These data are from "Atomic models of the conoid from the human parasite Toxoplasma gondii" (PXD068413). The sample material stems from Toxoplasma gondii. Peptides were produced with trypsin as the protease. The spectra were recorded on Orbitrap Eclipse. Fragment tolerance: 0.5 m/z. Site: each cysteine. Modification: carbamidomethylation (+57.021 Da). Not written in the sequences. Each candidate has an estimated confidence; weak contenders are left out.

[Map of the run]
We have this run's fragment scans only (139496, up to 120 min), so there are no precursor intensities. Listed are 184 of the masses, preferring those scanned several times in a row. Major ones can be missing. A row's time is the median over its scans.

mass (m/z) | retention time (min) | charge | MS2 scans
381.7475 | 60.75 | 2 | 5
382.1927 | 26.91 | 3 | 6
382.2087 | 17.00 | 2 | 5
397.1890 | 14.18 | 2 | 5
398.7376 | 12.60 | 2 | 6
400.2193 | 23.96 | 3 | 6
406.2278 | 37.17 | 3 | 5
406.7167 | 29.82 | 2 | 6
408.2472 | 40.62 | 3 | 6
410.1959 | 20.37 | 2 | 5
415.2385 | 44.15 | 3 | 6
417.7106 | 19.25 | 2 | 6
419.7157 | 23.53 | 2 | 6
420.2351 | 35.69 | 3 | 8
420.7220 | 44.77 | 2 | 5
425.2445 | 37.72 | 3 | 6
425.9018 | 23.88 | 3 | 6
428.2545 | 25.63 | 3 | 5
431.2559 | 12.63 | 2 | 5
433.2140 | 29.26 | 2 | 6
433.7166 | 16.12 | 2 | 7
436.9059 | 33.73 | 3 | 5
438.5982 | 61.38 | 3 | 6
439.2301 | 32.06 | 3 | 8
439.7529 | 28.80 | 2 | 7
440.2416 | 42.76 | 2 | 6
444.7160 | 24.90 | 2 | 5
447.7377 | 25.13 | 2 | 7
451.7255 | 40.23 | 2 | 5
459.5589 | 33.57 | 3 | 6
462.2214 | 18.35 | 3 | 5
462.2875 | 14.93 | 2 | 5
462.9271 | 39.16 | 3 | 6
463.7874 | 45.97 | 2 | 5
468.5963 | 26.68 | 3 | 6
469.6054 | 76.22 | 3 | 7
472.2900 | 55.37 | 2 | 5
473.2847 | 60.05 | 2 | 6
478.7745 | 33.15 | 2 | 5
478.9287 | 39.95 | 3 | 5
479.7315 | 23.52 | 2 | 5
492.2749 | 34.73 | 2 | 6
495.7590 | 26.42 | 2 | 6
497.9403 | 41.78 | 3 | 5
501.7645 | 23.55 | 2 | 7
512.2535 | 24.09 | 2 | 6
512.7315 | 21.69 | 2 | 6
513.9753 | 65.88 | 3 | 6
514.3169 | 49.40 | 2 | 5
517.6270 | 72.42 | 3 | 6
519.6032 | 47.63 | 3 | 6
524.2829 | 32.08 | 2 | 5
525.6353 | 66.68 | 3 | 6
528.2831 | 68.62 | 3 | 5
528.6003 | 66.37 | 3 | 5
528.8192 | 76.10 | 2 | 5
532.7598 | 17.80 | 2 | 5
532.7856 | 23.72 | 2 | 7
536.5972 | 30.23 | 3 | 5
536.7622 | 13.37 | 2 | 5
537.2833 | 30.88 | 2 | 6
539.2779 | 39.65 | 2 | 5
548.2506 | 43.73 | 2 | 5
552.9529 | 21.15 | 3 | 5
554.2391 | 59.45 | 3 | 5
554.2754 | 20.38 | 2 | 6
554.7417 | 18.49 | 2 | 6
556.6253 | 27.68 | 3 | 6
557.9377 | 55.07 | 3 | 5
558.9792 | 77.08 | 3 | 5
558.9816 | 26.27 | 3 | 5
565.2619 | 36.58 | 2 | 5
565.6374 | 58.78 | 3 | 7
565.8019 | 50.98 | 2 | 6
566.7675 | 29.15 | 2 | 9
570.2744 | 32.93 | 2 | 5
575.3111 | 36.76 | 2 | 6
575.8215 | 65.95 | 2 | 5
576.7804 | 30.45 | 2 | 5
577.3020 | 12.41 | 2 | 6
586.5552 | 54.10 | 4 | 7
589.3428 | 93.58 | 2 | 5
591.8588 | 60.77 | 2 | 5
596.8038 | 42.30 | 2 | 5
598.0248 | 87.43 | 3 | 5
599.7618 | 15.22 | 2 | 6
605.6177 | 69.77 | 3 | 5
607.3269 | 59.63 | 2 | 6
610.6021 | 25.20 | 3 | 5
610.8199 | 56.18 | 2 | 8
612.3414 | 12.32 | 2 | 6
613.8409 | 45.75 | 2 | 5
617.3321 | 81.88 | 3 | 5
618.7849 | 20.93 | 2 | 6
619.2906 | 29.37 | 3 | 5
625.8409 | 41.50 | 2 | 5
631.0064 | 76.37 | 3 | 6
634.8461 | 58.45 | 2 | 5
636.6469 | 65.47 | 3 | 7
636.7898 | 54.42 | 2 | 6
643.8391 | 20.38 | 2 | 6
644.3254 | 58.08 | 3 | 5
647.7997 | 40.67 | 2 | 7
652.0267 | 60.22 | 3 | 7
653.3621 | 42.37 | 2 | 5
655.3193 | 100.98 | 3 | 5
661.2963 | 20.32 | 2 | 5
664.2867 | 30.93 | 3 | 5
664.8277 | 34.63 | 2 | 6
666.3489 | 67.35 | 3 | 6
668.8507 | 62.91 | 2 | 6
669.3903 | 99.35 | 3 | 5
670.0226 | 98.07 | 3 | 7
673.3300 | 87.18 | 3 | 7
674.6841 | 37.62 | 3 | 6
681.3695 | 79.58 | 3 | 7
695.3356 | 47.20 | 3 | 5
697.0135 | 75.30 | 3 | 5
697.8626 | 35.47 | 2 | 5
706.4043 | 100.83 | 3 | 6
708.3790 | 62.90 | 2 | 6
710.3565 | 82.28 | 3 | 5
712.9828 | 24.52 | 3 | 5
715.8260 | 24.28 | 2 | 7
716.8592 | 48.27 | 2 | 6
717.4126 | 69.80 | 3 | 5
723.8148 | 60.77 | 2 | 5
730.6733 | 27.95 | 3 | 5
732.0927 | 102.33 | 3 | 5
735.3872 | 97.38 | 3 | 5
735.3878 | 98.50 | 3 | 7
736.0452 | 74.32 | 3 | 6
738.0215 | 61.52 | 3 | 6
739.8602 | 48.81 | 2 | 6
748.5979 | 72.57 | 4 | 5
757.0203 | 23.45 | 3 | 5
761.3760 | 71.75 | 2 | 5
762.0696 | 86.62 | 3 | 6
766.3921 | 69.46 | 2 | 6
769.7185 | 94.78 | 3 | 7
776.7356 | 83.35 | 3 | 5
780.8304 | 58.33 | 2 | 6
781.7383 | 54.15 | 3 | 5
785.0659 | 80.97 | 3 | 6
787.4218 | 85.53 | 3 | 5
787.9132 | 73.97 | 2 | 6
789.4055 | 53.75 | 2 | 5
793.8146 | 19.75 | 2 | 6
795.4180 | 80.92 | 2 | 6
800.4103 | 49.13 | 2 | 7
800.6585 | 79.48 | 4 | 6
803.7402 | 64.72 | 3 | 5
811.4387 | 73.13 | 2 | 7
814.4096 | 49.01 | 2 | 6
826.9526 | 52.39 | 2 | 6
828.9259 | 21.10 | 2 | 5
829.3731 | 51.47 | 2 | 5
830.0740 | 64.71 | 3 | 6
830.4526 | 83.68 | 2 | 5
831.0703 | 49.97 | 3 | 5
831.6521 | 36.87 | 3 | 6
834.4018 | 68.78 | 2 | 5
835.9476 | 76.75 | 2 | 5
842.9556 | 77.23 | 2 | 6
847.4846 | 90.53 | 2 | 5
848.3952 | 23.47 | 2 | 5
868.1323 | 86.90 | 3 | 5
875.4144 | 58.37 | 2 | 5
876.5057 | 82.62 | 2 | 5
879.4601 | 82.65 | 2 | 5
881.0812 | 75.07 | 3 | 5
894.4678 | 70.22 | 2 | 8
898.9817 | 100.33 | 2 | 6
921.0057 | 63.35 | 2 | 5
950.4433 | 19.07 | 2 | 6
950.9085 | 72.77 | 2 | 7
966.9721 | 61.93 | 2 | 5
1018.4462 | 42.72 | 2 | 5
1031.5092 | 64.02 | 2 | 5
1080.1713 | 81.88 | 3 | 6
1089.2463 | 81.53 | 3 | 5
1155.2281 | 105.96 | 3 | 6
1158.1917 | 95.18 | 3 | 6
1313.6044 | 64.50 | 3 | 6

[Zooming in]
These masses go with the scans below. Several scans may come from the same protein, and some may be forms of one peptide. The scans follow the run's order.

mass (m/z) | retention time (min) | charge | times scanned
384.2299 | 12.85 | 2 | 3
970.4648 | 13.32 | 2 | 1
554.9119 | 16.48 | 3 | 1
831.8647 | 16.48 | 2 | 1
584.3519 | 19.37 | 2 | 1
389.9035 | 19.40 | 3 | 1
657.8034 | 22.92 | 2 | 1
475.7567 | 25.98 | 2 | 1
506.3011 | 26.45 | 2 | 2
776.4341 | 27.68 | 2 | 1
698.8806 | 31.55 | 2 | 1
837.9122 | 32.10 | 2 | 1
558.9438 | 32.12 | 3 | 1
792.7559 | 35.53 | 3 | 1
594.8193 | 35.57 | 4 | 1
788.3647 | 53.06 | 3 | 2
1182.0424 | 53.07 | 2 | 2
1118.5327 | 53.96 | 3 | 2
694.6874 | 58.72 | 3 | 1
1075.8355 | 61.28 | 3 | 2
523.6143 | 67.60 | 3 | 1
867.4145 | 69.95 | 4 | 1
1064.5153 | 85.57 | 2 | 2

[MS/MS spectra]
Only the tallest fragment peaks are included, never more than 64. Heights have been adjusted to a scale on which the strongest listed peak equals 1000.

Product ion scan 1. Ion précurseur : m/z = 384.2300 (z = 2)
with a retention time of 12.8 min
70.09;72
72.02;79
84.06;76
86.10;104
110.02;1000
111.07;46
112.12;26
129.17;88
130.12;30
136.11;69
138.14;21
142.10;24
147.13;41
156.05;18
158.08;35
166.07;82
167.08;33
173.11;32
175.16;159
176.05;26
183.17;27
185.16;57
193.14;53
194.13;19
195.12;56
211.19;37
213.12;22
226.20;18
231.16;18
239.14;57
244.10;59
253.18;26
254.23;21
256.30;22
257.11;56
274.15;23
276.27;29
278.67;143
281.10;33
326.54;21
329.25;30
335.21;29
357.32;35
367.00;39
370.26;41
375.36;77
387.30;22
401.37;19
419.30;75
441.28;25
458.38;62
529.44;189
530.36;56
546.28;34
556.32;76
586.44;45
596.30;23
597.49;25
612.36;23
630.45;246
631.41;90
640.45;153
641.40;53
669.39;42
Interpretation: HTAALVR (firm)
Peaks accounted for: y1+ +R = 175.16; y2+ +V = 274.15; y3+ +L = 387.30; y4+ +A = 458.38; y5+ +A = 529.44; y6+ +T = 630.45; b2+ +HT = 239.14; y3-NH3+ = 370.26; a2+ = 211.19; imm. L/I = 86.10; y5+ isotope = 530.36; y6+ isotope = 631.41

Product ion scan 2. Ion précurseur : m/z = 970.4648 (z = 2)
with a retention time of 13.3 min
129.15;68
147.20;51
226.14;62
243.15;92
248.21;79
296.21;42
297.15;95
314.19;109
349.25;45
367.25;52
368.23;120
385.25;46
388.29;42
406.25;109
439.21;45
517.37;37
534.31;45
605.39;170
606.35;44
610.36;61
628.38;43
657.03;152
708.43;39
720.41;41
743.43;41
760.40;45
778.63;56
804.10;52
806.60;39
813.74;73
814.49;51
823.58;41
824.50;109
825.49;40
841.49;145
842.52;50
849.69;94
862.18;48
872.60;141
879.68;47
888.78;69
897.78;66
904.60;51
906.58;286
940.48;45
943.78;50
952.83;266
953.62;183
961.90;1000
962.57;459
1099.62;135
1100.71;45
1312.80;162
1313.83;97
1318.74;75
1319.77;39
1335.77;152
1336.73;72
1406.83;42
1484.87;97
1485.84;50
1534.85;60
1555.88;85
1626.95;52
Interpretation: QNAAAGDGRPGPQDAQGTTK (firm)
Peaks accounted for: y1+ +K = 147.20; y2+ +T = 248.21; y3+ +T = 349.25; y4+ +G = 406.25; y5+ +Q = 534.31; y6+ +A = 605.39; y7+ +D = 720.41; y11+ = 1099.62; y13+ +GR = 1312.80; y13++ = 657.03; y15+ +GD = 1484.87; y16+ +A = 1555.88; y16++ = 778.63; y17+ +A = 1626.95; y18++ +A = 849.69; y19++ +N = 906.58; b2+ +QN = 243.15; b3+ +A = 314.19; b4+ +A = 385.25; b7+ +AGD = 628.38; b9+ +GR = 841.49; b14+ = 1335.77; b15+ +A = 1406.83; b16+ +Q = 1534.85; y1-H2O+ = 129.15; y4-H2O+ = 388.29; y5-NH3+ = 517.37; b2-NH3+ = 226.14; b3-H2O+ = 296.21; b3-NH3+ = 297.15; b4-H2O+ = 367.25; b4-NH3+ = 368.23; b5-NH3+ = 439.21; b7-H2O+ = 610.36; b9-H2O+ = 823.58; b9-NH3+ = 824.50; b14-NH3+ = 1318.74; precursor-H2O++ = 961.90; y6+ isotope = 606.35; b9-NH3+ isotope = 825.49; b9+ isotope = 842.52; y11+ isotope = 1100.71; y13+ isotope = 1313.83; b14-NH3+ isotope = 1319.77; b14+ isotope = 1336.73; y15+ isotope = 1485.84

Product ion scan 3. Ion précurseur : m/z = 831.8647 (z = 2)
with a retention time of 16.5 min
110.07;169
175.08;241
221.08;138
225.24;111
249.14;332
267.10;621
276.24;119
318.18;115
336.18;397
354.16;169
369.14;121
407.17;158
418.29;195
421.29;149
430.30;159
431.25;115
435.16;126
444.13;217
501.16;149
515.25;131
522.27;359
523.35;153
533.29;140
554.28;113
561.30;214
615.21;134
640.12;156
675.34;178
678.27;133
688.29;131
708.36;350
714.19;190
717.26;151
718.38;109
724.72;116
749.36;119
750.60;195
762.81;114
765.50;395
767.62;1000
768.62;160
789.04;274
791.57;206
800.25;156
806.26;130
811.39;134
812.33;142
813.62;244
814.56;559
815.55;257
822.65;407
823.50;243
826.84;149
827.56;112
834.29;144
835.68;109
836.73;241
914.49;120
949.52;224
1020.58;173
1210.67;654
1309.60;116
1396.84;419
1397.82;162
Interpretation: EHSVTCIQGETGCGK (firm)
Peaks accounted for: y4+ = 421.29; y5+ +T = 522.27; y7+ +GE = 708.36; y9+ +IQ = 949.52; y11+ +TC = 1210.67; y12+ +V = 1309.60; y13+ +S = 1396.84; y14++ +H = 767.62; b2+ +EH = 267.10; b3+ +S = 354.16; b5+ +VT = 554.28; b6+ +C = 714.19; b7+ +I = 827.56; b2-H2O+ = 249.14; b3-H2O+ = 336.18; b4-H2O+ = 435.16; precursor-H2O++ = 822.65; imm. H = 110.07; y5+ isotope = 523.35; y13+ isotope = 1397.82

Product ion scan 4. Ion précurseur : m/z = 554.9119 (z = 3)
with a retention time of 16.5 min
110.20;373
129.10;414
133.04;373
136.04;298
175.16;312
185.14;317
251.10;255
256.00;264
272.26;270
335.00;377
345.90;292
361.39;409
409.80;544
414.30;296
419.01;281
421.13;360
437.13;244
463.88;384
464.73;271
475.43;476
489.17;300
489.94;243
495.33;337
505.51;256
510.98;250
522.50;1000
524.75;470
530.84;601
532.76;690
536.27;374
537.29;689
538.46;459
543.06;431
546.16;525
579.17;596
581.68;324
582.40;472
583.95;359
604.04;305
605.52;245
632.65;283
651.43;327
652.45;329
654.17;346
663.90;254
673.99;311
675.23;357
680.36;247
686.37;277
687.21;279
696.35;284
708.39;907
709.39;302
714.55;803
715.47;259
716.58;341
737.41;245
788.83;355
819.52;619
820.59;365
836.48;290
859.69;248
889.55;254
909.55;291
Same neutral mass as scan 3, at another charge and at about the same time. The peaks in common include scan 3's b6+, y4+, y5+ and y7+.
Interpretation: EHSVTCIQGETGCGK (firm)
Peaks accounted for: y4+ = 421.13; y5+ +T = 522.50; y6+ +E = 651.43; y7+ +G = 708.39; y8+ +Q = 836.48; y8++ = 419.01; y9++ +I = 475.43; b6+ = 714.55; b7++ +I = 414.30; y7-H2O++ = 345.90; b6-H2O+ = 696.35; a6+ = 686.37; imm. H = 110.20; y7+ isotope = 709.39; b6+ isotope = 715.47

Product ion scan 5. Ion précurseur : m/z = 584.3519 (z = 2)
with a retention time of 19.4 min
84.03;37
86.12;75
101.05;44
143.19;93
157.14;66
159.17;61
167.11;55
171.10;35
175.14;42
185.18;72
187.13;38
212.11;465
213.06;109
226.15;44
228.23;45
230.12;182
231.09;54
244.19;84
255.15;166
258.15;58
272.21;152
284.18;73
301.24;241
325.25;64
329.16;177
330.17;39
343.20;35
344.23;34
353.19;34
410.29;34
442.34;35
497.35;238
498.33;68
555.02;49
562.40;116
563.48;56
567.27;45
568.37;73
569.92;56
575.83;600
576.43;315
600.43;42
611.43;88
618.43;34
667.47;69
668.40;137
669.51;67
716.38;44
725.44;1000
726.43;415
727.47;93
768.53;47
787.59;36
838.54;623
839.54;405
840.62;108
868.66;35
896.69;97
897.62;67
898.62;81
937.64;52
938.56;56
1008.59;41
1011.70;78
Interpretation: RLNAIVTQPR (firm)
Peaks accounted for: y1+ +R = 175.14; y2+ +P = 272.21; y5+ +VTQ = 600.43; y8+ +NAI = 898.62; y9+ +L = 1011.70; b5+ = 568.37; b6+ +V = 667.47; b7+ +T = 768.53; b8+ +Q = 896.69; y1-H2O+ = 157.14; y2-NH3+ = 255.15; a8+ = 868.66; b9++ or y9-H2O++ = 497.35; precursor-H2O++ = 575.83; imm. L/I = 86.12; b8+ isotope = 897.62

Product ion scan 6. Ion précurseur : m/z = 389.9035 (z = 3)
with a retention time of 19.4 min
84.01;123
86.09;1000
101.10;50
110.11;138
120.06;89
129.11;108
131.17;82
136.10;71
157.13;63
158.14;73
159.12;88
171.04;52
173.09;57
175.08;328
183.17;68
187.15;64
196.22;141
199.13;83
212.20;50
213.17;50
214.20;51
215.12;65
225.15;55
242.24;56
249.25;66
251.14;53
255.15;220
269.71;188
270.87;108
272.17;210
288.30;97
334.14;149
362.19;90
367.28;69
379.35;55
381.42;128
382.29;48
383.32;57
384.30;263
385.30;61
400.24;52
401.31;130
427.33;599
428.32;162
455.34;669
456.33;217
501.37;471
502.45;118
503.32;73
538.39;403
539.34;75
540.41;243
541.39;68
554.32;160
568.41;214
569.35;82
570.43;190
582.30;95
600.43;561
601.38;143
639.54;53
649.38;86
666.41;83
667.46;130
Same neutral mass as scan 5, in a different charge state and at about the same time. Recurring here: scan 5's b5+, b6+, y1+, y2+ and y5+.
Interpretation: RLNAIVTQPR (firm)
Peaks accounted for: y1+ +R = 175.08; y2+ +P = 272.17; y3+ +Q = 400.24; y4+ +T = 501.37; y4++ = 251.14; y5+ +V = 600.43; b3+ +RLN = 384.30; b4+ +A = 455.34; b5+ +I = 568.41; b6+ +V = 667.46; y1-H2O+ = 157.13; y1-NH3+ = 158.14; y2-NH3+ = 255.15; b3-NH3+ = 367.28; a1+ = 129.11; a2+ = 242.24; a4+ = 427.33; imm. L/I = 86.09; b3+ isotope = 385.30; b4+ isotope = 456.33; y4+ isotope = 502.45; b5+ isotope = 569.35; y5+ isotope = 601.38

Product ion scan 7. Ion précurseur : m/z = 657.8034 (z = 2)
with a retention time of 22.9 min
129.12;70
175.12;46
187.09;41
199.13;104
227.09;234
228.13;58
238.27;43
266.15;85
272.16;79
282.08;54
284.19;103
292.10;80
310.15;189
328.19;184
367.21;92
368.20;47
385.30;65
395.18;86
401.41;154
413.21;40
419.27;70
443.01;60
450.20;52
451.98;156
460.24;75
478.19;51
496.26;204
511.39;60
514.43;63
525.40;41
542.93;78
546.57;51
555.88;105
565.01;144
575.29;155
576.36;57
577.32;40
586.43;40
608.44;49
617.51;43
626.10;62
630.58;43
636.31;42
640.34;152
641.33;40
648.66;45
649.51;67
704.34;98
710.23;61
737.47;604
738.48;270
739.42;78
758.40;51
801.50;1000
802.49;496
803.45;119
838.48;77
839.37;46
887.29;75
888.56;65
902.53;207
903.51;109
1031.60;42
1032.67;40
Interpretation: EGPETPEGVM[Oxidation]PR (firm)
Peaks accounted for: y1+ +R = 175.12; y2+ +P = 272.16; y3+ +M[Oxidation] = 419.27; y5+ +GV = 575.29; y6+ +E = 704.34; y7+ +P = 801.50; y7++ = 401.41; y8+ +T = 902.53; y8++ = 451.98; y9+ +E = 1031.60; y10++ +P = 565.01; b2+ +EG = 187.09; b3+ +P = 284.19; b4+ +E = 413.21; y10-H2O++ = 555.88; b3-H2O+ = 266.15; b4-H2O+ = 395.18; b5-H2O+ = 496.26; y5+ isotope = 576.36; y7+ isotope = 802.49; y8+ isotope = 903.51

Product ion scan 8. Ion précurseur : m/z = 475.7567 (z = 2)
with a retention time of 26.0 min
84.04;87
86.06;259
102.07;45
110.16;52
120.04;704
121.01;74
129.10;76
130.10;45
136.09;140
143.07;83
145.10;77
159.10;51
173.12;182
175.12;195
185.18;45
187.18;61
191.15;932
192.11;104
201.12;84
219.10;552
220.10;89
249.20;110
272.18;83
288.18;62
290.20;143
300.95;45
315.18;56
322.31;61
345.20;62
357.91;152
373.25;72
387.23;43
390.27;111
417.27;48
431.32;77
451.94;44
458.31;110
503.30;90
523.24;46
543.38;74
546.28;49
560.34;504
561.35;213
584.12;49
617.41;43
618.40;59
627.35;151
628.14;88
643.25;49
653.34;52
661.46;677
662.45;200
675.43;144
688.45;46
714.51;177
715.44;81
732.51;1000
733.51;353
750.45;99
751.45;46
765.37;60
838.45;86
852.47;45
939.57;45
Interpretation: AFATGLTNR (firm)
Peaks accounted for: y1+ +R = 175.12; y3+ +TN = 390.27; y4+ +L = 503.30; y5+ +G = 560.34; y6+ +T = 661.46; y7+ +A = 732.51; b2+ +AF = 219.10; b3+ +A = 290.20; b6+ +TGL = 561.35; y7-H2O+ = 714.51; y7-H2O++ = 357.91; b2-H2O+ = 201.12; a2+ = 191.15; b3-H2O+ or y2-NH3+ = 272.18; imm. L/I = 86.06; imm. F = 120.04; y7+ isotope = 733.51

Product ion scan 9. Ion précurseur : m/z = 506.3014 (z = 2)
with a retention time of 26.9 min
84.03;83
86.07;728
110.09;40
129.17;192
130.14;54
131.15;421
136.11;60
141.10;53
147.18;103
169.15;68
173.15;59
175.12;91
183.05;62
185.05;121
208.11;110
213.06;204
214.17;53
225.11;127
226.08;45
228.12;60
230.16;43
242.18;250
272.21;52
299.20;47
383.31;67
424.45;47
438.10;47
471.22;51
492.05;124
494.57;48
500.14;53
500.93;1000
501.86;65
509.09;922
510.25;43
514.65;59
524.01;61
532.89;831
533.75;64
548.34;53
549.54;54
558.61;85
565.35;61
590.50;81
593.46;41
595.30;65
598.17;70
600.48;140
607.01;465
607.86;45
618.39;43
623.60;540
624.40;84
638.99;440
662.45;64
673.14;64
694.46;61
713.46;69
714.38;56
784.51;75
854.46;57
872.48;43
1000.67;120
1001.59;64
Against scan 6, this peptide measures about 156.10 Da lighter. The peaks in common include scan 6's y1+, y2+, y4+ and y5+. Shifted by that mass: scan 6's b3+ to 228.12 (b2+ here), b4+ to 299.20 (b3+ here).
Interpretation: LNAIVTQPR (fair)
Peaks accounted for: y1+ +R = 175.12; y2+ +P = 272.21; y4+ +TQ = 500.93; y5+ +V = 600.48; y6+ +I = 713.46; y7+ +A = 784.51; b2+ +LN = 228.12; b3+ +A = 299.20; y3-NH3+ = 383.31; y4-H2O++ = 242.18; b6-NH3+ = 595.30; y4+ isotope = 501.86

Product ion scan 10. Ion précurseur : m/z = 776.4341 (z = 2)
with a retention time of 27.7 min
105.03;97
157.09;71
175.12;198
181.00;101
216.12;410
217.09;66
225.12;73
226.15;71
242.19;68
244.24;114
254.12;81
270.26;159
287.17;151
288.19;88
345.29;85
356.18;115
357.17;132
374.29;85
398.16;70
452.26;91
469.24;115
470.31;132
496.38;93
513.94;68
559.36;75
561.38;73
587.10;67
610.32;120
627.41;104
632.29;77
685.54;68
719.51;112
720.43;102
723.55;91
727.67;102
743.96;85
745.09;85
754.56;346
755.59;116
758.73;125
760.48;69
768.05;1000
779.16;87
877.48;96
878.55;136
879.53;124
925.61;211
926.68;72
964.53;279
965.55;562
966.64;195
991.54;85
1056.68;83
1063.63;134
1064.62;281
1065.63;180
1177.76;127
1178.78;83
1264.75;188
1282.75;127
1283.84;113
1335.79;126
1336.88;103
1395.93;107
Interpretation: RLPETTQVPGQAVR (good)
Peaks accounted for: y1+ +R = 175.12; y3+ +AV = 345.29; y6+ +PGQ = 627.41; y10+ = 1056.68; y12+ +PE = 1282.75; y13+ +L = 1395.93; b2+ +RL = 270.26; b4+ +PE = 496.38; b8+ = 925.61; y1-H2O+ = 157.09; y6-NH3+ = 610.32; y12-H2O+ = 1264.75; a2+ = 242.19; b8+ isotope = 926.68; y12+ isotope = 1283.84

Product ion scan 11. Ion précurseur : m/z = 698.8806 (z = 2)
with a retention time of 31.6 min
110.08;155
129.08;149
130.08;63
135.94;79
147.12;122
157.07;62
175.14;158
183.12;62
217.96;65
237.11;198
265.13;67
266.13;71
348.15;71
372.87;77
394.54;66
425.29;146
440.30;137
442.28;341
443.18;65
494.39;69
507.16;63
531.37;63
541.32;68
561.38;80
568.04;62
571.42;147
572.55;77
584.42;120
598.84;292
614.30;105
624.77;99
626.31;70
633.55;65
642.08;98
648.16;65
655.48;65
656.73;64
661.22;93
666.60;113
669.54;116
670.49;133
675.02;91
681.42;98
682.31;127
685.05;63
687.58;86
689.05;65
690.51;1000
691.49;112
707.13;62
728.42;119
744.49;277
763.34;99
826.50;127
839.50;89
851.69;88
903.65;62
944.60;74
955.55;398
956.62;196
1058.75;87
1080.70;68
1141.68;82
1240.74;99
Interpretation: RVAQELEEPLGR (firm)
Peaks accounted for: y1+ +R = 175.14; y4+ +PLG = 442.28; y5+ +E = 571.42; y10+ = 1141.68; y11+ +V = 1240.74; b5+ = 584.42; b7+ +LE = 826.50; b8+ +E = 955.55; y1-H2O+ = 157.07; y4-NH3+ = 425.29; y6-H2O+ = 682.31; a1+ = 129.08; y4+ isotope = 443.18; b8+ isotope = 956.62

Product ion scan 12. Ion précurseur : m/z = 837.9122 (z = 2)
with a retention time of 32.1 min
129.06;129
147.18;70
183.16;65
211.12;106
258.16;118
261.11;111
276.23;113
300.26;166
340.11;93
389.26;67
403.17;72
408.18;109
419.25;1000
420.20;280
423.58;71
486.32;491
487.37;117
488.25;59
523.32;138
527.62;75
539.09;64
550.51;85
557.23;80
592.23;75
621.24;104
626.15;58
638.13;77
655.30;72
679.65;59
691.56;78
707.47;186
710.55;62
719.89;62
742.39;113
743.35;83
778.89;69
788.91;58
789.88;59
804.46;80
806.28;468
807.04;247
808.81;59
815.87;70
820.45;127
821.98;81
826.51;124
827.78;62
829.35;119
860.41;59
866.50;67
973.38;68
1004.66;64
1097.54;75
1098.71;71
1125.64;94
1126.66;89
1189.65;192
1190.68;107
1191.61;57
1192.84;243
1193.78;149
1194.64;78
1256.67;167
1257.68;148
Interpretation: RFDPPEM[Oxidation]QTAPLEK (firm)
Peaks accounted for: y1+ +K = 147.18; y3+ +LE = 389.26; y4+ +P = 486.32; y5+ +A = 557.23; y11+ = 1256.67; b3+ +RFD = 419.25; b6+ +PPE = 742.39; b10+ = 1189.65; y2-H2O+ = 258.16; y1-H2O+ or a1+ = 129.06; y2+ or a2+ = 276.23; b3+ isotope = 420.20; y4+ isotope = 487.37; b10+ isotope = 1190.68; y11+ isotope = 1257.68

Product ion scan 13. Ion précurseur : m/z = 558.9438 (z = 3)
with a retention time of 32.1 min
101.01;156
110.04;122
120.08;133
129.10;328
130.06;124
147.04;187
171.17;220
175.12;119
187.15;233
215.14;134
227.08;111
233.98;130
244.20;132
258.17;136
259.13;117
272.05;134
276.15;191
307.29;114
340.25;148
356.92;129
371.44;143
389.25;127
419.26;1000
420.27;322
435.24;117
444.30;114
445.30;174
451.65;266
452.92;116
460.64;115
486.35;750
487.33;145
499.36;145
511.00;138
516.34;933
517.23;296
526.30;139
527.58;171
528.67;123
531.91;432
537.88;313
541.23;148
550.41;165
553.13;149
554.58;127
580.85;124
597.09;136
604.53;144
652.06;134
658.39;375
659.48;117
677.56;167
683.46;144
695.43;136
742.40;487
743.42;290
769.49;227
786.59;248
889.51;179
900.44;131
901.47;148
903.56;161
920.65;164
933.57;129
The same neutral mass as scan 12, at another charge and at about the same time. The peaks in common include scan 12's b3+, b6+, y1+, y3+ and y4+.
Interpretation: RFDPPEM[Oxidation]QTAPLEK (firm)
Peaks accounted for: y1+ +K = 147.04; y3+ +LE = 389.25; y4+ +P = 486.35; y6+ +TA = 658.39; y7+ +Q = 786.59; y8+ +M[Oxidation] = 933.57; y9++ +E = 531.91; b3+ +RFD = 419.26; b4+ +P = 516.34; b5++ +P = 307.29; b6+ +E = 742.40; b7+ +M[Oxidation] = 889.51; b7++ = 445.30; y2-H2O+ = 258.17; y7-NH3+ = 769.49; y1-H2O+ or a1+ = 129.10; y2+ or a2+ = 276.15; precursor-H2O+++ = 553.13; imm. F = 120.08; b3+ isotope = 420.27; y4+ isotope = 487.33; b4+ isotope = 517.23; y6+ isotope = 659.48; b6+ isotope = 743.42

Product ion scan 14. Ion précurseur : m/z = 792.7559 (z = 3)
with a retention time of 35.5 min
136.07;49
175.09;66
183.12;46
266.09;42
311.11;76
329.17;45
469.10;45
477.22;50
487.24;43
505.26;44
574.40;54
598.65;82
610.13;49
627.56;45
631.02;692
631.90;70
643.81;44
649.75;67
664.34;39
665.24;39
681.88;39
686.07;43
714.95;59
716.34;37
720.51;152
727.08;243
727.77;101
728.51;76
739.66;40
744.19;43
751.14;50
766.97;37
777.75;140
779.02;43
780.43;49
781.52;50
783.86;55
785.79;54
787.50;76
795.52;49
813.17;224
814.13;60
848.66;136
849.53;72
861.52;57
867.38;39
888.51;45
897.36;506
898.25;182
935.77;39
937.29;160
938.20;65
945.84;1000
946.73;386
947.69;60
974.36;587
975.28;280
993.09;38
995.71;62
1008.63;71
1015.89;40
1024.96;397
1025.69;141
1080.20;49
Interpretation: EAQTGPPAATPHAPVRPAGPLGAGR (firm)
Peaks accounted for: y1+ +R = 175.09; y9+ = 795.52; y12++ +PVR = 574.40; y15++ +PHA = 727.08; y16++ +T = 777.75; y17++ +A = 813.17; y18++ +A = 848.66; y19++ +P = 897.36; y19+++ = 598.65; y20++ +P = 945.84; y20+++ = 631.02; y21++ +G = 974.36; y22++ +T = 1024.96; b3+ +EAQ = 329.17; b5+ +TG = 487.24; b2-H2O+ = 183.12; b3-H2O+ = 311.11; y23-H2O+++ or y23-NH3+++ = 720.51

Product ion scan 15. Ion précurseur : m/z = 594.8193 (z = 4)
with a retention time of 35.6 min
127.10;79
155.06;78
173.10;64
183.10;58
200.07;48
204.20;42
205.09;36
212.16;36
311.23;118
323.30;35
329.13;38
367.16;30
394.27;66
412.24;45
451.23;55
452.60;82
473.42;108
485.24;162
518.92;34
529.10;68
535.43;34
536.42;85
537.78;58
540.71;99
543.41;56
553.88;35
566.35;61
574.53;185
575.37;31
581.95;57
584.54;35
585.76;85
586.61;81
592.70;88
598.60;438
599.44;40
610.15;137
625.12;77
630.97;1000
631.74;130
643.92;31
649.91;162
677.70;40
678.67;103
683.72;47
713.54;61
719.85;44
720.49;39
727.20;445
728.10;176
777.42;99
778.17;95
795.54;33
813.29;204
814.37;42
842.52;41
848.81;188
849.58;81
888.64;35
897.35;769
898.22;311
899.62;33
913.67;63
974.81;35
Same neutral mass as scan 14, in a different charge state and at about the same time. Recurring here: scan 14's y9+, y12++, y15++, y17++, y18++, y19++, y19+++ and y20+++.
Interpretation: EAQTGPPAATPHAPVRPAGPLGAGR (firm)
Peaks accounted for: y5+ = 473.42; y9+ = 795.54; y12++ +PVR = 574.53; y13++ +A = 610.15; y14++ +H = 678.67; y14+++ = 452.60; y15++ +P = 727.20; y15+++ = 485.24; y17++ +AT = 813.29; y18++ +A = 848.81; y19++ +P = 897.35; y19+++ = 598.60; y20+++ +P = 630.97; y21+++ +G = 649.91; b3+ +EAQ = 329.13; b15++ = 713.54; b2-H2O+ = 183.10; b3-H2O+ = 311.23; a2+ = 173.10; y16++ or y9-H2O+ = 777.42

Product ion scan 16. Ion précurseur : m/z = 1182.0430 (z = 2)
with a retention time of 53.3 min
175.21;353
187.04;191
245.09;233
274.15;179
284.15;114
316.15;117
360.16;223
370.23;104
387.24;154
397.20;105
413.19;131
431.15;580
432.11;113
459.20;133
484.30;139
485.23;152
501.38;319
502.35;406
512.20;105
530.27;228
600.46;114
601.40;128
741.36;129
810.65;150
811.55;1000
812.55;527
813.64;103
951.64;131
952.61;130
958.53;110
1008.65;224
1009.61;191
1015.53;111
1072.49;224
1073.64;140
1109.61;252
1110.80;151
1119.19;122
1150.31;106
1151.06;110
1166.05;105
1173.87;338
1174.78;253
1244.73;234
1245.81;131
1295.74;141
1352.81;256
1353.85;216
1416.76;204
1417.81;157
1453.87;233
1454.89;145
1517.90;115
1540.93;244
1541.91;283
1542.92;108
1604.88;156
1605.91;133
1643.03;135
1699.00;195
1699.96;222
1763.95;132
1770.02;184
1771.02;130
Interpretation: ADEDVAGTSTGDATGGM[Oxidation]PNVNLVR (firm)
Peaks accounted for: y1+ +R = 175.21; y2+ +V = 274.15; y3+ +L = 387.24; y4+ +N = 501.38; y5+ +V = 600.46; y7+ +PN = 811.55; y8+ +M[Oxidation] = 958.53; y9+ +G = 1015.53; y10+ +G = 1072.49; y12+ +AT = 1244.73; y14+ +GD = 1416.76; y15+ +T = 1517.90; y16+ +S = 1604.88; b2+ +AD = 187.04; b3+ +E = 316.15; b4+ +D = 431.15; b5+ +V = 530.27; b6+ +A = 601.40; y3-NH3+ = 370.23; y4-NH3+ = 484.30; b4-H2O+ = 413.19; b5-H2O+ = 512.20; b8-H2O+ = 741.36; a5+ = 502.35; b4+ isotope = 432.11; y7+ isotope = 812.55; y10+ isotope = 1073.64; y12+ isotope = 1245.81; y14+ isotope = 1417.81; y16+ isotope = 1605.91

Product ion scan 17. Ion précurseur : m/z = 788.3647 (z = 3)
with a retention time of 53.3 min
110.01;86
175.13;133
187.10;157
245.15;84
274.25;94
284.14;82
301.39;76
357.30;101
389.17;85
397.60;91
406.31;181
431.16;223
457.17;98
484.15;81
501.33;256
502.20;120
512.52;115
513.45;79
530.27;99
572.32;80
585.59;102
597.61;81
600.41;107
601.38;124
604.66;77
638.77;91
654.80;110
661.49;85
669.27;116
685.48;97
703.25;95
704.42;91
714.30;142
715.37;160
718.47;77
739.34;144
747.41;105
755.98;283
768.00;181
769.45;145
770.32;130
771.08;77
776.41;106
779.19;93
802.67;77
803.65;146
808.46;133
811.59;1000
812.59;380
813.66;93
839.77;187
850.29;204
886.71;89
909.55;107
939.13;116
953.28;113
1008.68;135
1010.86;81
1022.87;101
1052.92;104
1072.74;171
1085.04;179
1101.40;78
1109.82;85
Same neutral mass as scan 16, at another charge and at about the same time. The peaks in common include that scan's b5+, b6+, y1+, y2+, y4+, y5+, y7+ and y10+.
Interpretation: ADEDVAGTSTGDATGGM[Oxidation]PNVNLVR (firm)
Peaks accounted for: y1+ +R = 175.13; y2+ +V = 274.25; y4+ +NL = 501.33; y5+ +V = 600.41; y6+ +N = 714.30; y7+ +P = 811.59; y7++ = 406.31; y10+ +GGM[Oxidation] = 1072.74; y16++ = 802.67; b2+ +AD = 187.10; b4+ +ED = 431.16; b5+ +V = 530.27; b6+ +A = 601.38; b16++ = 703.25; b12-H2O+ = 1101.40; b17-H2O++ = 768.00; y7+ isotope = 812.59

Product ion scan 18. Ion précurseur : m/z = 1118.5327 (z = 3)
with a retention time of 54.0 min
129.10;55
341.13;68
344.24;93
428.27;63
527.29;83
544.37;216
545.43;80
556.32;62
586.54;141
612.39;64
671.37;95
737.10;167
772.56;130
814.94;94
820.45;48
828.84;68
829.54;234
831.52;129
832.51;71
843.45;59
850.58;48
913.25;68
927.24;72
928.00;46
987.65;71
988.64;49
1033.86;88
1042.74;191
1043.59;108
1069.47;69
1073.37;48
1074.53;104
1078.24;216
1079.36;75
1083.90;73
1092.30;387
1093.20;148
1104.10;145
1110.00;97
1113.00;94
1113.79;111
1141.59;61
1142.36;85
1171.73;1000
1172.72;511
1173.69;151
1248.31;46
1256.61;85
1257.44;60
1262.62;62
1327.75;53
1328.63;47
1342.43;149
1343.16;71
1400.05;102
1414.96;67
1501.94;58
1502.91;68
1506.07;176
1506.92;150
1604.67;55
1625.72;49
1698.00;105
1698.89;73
Interpretation: KGSAPDDGDNDREDALPVSSGVPSGVSTVPTGGGR (firm)
Peaks accounted for: y6+ = 544.37; y9+ +STV = 831.52; y11+ +GV = 987.65; y12+ +S = 1074.53; y13+ +P = 1171.73; y13++ = 586.54; y15+ +GV = 1327.75; y16+ +S = 1414.96; y17+ +S = 1501.94; y19+ +PV = 1698.00; y24++ = 1141.59; y26++ +ND = 1256.61; y28++ +GD = 1342.43; y29++ +D = 1400.05; y31++ +PD = 1506.07; b4+ = 344.24; b6+ +PD = 556.32; b7+ +D = 671.37; b9+ +GD = 843.45; b14++ = 737.10; b15++ +A = 772.56; b16++ +L = 828.84; b18++ +PV = 927.24; b21++ +SSG = 1042.74; b22++ +V = 1092.30; y6-NH3+ = 527.29; b21-H2O++ or b21-NH3++ = 1033.86; precursor-H2O+++ = 1113.00; y6+ isotope = 545.43; y9+ isotope = 832.51; y11+ isotope = 988.64; y13+ isotope = 1172.72; y15+ isotope = 1328.63; y17+ isotope = 1502.91; y19+ isotope = 1698.89

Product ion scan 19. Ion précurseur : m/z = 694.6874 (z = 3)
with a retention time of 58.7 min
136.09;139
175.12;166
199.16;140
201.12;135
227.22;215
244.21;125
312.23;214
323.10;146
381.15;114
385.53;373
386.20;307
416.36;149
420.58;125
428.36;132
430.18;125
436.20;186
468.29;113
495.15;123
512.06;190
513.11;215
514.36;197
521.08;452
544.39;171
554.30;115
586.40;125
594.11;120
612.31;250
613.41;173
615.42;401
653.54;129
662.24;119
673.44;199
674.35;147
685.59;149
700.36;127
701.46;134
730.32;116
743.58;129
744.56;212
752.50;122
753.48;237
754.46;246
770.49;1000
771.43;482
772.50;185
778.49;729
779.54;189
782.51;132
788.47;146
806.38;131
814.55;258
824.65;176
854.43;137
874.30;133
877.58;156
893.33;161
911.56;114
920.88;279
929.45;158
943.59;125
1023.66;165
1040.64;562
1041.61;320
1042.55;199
Interpretation: AEANVSADLTSPGVPSSAPVGR (good)
Peaks accounted for: y1+ +R = 175.12; y4+ +PVG = 428.36; y6+ +SA = 586.40; y7+ +S = 673.44; y8+ +P = 770.49; y11+ +PGV = 1023.66; b2+ +AE = 201.12; b4+ +AN = 386.20; y8-H2O+ = 752.50; y8-NH3+ = 753.48; b5-NH3+ = 468.29; b6-H2O+ = 554.30; b9-NH3+ = 854.43; a3+ = 244.21; y8+ isotope = 771.43

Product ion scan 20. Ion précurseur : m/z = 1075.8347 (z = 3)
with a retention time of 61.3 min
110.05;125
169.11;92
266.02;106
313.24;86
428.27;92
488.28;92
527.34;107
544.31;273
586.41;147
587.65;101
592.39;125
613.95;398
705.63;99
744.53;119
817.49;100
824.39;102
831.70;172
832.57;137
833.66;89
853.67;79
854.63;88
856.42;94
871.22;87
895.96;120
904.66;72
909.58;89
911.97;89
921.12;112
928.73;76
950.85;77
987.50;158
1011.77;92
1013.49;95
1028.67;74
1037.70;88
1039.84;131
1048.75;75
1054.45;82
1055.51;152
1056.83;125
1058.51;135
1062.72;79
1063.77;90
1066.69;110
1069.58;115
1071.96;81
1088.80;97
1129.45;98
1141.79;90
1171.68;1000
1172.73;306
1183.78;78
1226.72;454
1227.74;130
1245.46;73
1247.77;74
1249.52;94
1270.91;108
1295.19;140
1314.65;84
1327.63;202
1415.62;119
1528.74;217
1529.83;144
Against scan 18, the neutral mass is about 128.09 Da lighter. Shared peaks include that scan's y6+, y9+, y11+, y13+, y13++ and y24++. Shifted by that mass: that scan's b6+ to 428.27 (b5+ here).
Interpretation: GSAPDDGDNDREDALPVSSGVPSGVSTVPTGGGR (good)
Peaks accounted for: y6+ = 544.31; y8+ +TV = 744.53; y9+ +S = 831.70; y11+ +GV = 987.50; y13+ +PS = 1171.68; y13++ = 586.41; y14+ +V = 1270.91; y23++ = 1063.77; y24++ +R = 1141.79; b4+ = 313.24; b5+ +D = 428.27; b14+ = 1415.62; b15+ +L = 1528.74; y6-NH3+ = 527.34; y15+ or b13-NH3+ = 1327.63; y13+ isotope = 1172.73; b15+ isotope = 1529.83

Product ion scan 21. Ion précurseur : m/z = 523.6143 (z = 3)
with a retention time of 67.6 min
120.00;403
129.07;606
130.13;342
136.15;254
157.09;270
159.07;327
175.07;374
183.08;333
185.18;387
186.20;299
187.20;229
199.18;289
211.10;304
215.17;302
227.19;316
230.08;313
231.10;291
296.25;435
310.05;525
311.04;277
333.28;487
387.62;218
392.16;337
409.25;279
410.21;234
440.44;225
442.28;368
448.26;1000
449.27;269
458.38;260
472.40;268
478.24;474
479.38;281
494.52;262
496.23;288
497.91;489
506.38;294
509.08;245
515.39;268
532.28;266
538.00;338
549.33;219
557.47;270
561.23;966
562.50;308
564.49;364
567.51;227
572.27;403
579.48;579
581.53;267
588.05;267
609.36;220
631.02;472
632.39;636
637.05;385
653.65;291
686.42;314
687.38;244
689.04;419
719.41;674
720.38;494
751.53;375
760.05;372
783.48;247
Interpretation: LTVQPPDVSALDSAR (firm)
Peaks accounted for: y1+ +R = 175.07; y3+ +SA = 333.28; y4+ +D = 448.26; y6+ +AL = 632.39; y7+ +S = 719.41; y11++ = 564.49; b2+ +LT = 215.17; b4+ +VQ = 442.28; b7+ +PPD = 751.53; y9-H2O++ = 458.38; b3-H2O+ = 296.25; y5+ or b11++ = 561.23; y4+ isotope = 449.27

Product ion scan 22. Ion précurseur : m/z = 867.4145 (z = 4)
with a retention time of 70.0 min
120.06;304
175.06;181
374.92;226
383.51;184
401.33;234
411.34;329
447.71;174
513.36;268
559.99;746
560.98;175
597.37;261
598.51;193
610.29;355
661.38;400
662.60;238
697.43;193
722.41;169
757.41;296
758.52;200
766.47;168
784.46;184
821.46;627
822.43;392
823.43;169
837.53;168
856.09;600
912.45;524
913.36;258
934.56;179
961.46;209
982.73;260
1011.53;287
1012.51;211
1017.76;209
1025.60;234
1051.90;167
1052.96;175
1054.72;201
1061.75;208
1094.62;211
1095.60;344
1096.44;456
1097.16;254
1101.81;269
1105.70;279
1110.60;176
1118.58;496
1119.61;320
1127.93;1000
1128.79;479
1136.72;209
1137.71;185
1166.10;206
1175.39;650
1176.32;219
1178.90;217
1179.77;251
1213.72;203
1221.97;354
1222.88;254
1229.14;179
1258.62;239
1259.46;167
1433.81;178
Interpretation: HGSEAQSSQLSTPSSLLSHVSVEPSLCGGQM[Oxidation]PR (firm)
Peaks accounted for: y1+ +R = 175.06; y6+ = 661.38; y7+ +C = 821.46; y8+ +L = 934.56; y10+ +PS = 1118.58; y10++ = 559.99; y13+ +SVE = 1433.81; y21++ = 1127.93; y23++ +ST = 1221.97; b6+ = 610.29; b7+ +S = 697.43; b8+ +S = 784.46; b9+ +Q = 912.45; b10+ +L = 1025.60; b10++ = 513.36; b12+ +ST = 1213.72; b17++ = 856.09; b20++ +SHV = 1017.76; b23++ +SVE = 1175.39; y3-H2O+ = 401.33; b11-H2O+ = 1094.62; b22-H2O++ = 1101.81; b23-H2O++ = 1166.10; b4+ or y7++ = 411.34; b22++ or y32+++ = 1110.60; y7+ isotope = 822.43; b9+ isotope = 913.36; y10+ isotope = 1119.61

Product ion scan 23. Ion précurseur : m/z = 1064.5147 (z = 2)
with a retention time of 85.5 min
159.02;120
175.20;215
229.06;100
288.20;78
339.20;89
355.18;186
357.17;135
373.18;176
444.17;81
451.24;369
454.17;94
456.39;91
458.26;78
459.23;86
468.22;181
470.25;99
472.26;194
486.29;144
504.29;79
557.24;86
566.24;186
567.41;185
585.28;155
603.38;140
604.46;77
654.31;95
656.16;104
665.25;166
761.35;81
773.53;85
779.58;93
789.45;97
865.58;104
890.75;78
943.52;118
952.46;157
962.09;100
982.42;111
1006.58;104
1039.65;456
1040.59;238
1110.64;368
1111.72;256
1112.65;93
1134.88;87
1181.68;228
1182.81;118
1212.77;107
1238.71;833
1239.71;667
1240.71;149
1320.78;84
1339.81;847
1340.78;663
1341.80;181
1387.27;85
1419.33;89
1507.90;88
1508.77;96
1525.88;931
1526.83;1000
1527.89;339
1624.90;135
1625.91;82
Interpretation: LDSSTVWTGAASSSLVDFER (firm)
Peaks accounted for: y1+ +R = 175.20; y3+ +FE = 451.24; y4+ +D = 566.24; y5+ +V = 665.25; y7+ +SL = 865.58; y8+ +S = 952.46; y9+ +S = 1039.65; y10+ +A = 1110.64; y11+ +A = 1181.68; y12+ +G = 1238.71; y13+ +T = 1339.81; y14+ +W = 1525.88; y15+ +V = 1624.90; b2+ +LD = 229.06; b5+ +SST = 504.29; b6+ +V = 603.38; b7+ +W = 789.45; b8+ +T = 890.75; y14-H2O+ = 1507.90; y14-NH3+ = 1508.77; b5-H2O+ = 486.29; b6-H2O+ = 585.28; a3+ = 288.20; a7+ or y6-NH3+ = 761.35; imm. W = 159.02; y9+ isotope = 1040.59; y10+ isotope = 1111.72; y11+ isotope = 1182.81; y12+ isotope = 1239.71; y13+ isotope = 1340.78; y14+ isotope = 1526.83; y15+ isotope = 1625.91

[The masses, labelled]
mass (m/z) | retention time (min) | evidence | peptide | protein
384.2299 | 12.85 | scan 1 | HTAALVR | Helicase associated domain (Ha2) protein (A0A125YMN8)
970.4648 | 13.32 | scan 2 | QNAAAGDGRPGPQDAQGTTK | Helicase associated domain (Ha2) protein (A0A125YMN8)
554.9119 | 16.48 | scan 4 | EHSVTCIQGETGCGK | Helicase associated domain (Ha2) protein (A0A125YMN8)
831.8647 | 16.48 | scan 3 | EHSVTCIQGETGCGK | Helicase associated domain (Ha2) protein (A0A125YMN8)
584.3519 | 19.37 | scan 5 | RLNAIVTQPR | Helicase associated domain (Ha2) protein (A0A125YMN8)
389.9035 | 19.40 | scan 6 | RLNAIVTQPR | Helicase associated domain (Ha2) protein (A0A125YMN8)
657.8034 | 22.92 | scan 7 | EGPETPEGVM[Oxidation]PR | Helicase associated domain (Ha2) protein (A0A125YMN8)
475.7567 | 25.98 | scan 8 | AFATGLTNR | Helicase associated domain (Ha2) protein (A0A125YMN8)
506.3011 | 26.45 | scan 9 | LNAIVTQPR (uncertain) | Helicase associated domain (Ha2) protein (A0A125YMN8), if the peptide is right
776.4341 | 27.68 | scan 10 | RLPETTQVPGQAVR | Helicase associated domain (Ha2) protein (A0A125YMN8)
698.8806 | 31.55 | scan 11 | RVAQELEEPLGR | Helicase associated domain (Ha2) protein (A0A125YMN8)
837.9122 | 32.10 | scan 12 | RFDPPEM[Oxidation]QTAPLEK | Helicase associated domain (Ha2) protein (A0A125YMN8)
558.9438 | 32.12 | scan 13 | RFDPPEM[Oxidation]QTAPLEK | Helicase associated domain (Ha2) protein (A0A125YMN8)
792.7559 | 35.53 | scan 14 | EAQTGPPAATPHAPVRPAGPLGAGR | Helicase associated domain (Ha2) protein (A0A125YMN8)
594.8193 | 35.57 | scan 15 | EAQTGPPAATPHAPVRPAGPLGAGR | Helicase associated domain (Ha2) protein (A0A125YMN8)
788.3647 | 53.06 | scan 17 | ADEDVAGTSTGDATGGM[Oxidation]PNVNLVR | Helicase associated domain (Ha2) protein (A0A125YMN8)
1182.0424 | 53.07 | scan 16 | ADEDVAGTSTGDATGGM[Oxidation]PNVNLVR | Helicase associated domain (Ha2) protein (A0A125YMN8)
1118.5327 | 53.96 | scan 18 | KGSAPDDGDNDREDALPVSSGVPSGVSTVPTGGGR | Helicase associated domain (Ha2) protein (A0A125YMN8)
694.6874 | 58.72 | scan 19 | AEANVSADLTSPGVPSSAPVGR | Helicase associated domain (Ha2) protein (A0A125YMN8)
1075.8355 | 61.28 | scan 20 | GSAPDDGDNDREDALPVSSGVPSGVSTVPTGGGR | Helicase associated domain (Ha2) protein (A0A125YMN8)
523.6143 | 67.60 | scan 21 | LTVQPPDVSALDSAR | Helicase associated domain (Ha2) protein (A0A125YMN8)
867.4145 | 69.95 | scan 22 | HGSEAQSSQLSTPSSLLSHVSVEPSLCGGQM[Oxidation]PR | Helicase associated domain (Ha2) protein (A0A125YMN8)
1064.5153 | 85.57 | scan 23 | LDSSTVWTGAASSSLVDFER | Helicase associated domain (Ha2) protein (A0A125YMN8)

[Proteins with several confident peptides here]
- Scans 1, 2, 3, 4, 5, 6, 7, 8, 10, 11, 12, 13, 14, 15, 16, 17, 18, 19, 20, 21, 22 and 23: 17 peptides of Helicase associated domain (Ha2) protein (TGME49_318440, A0A125YMN8). These scans cover residues 41-62, 96-130, 140-148, 167-238, 296-310, 331-352, 362-373, 522-545, 665-684, 775-781, 819-832, 858-877 and 893-907 of its 2234 residues. Scan 9 may belong here too.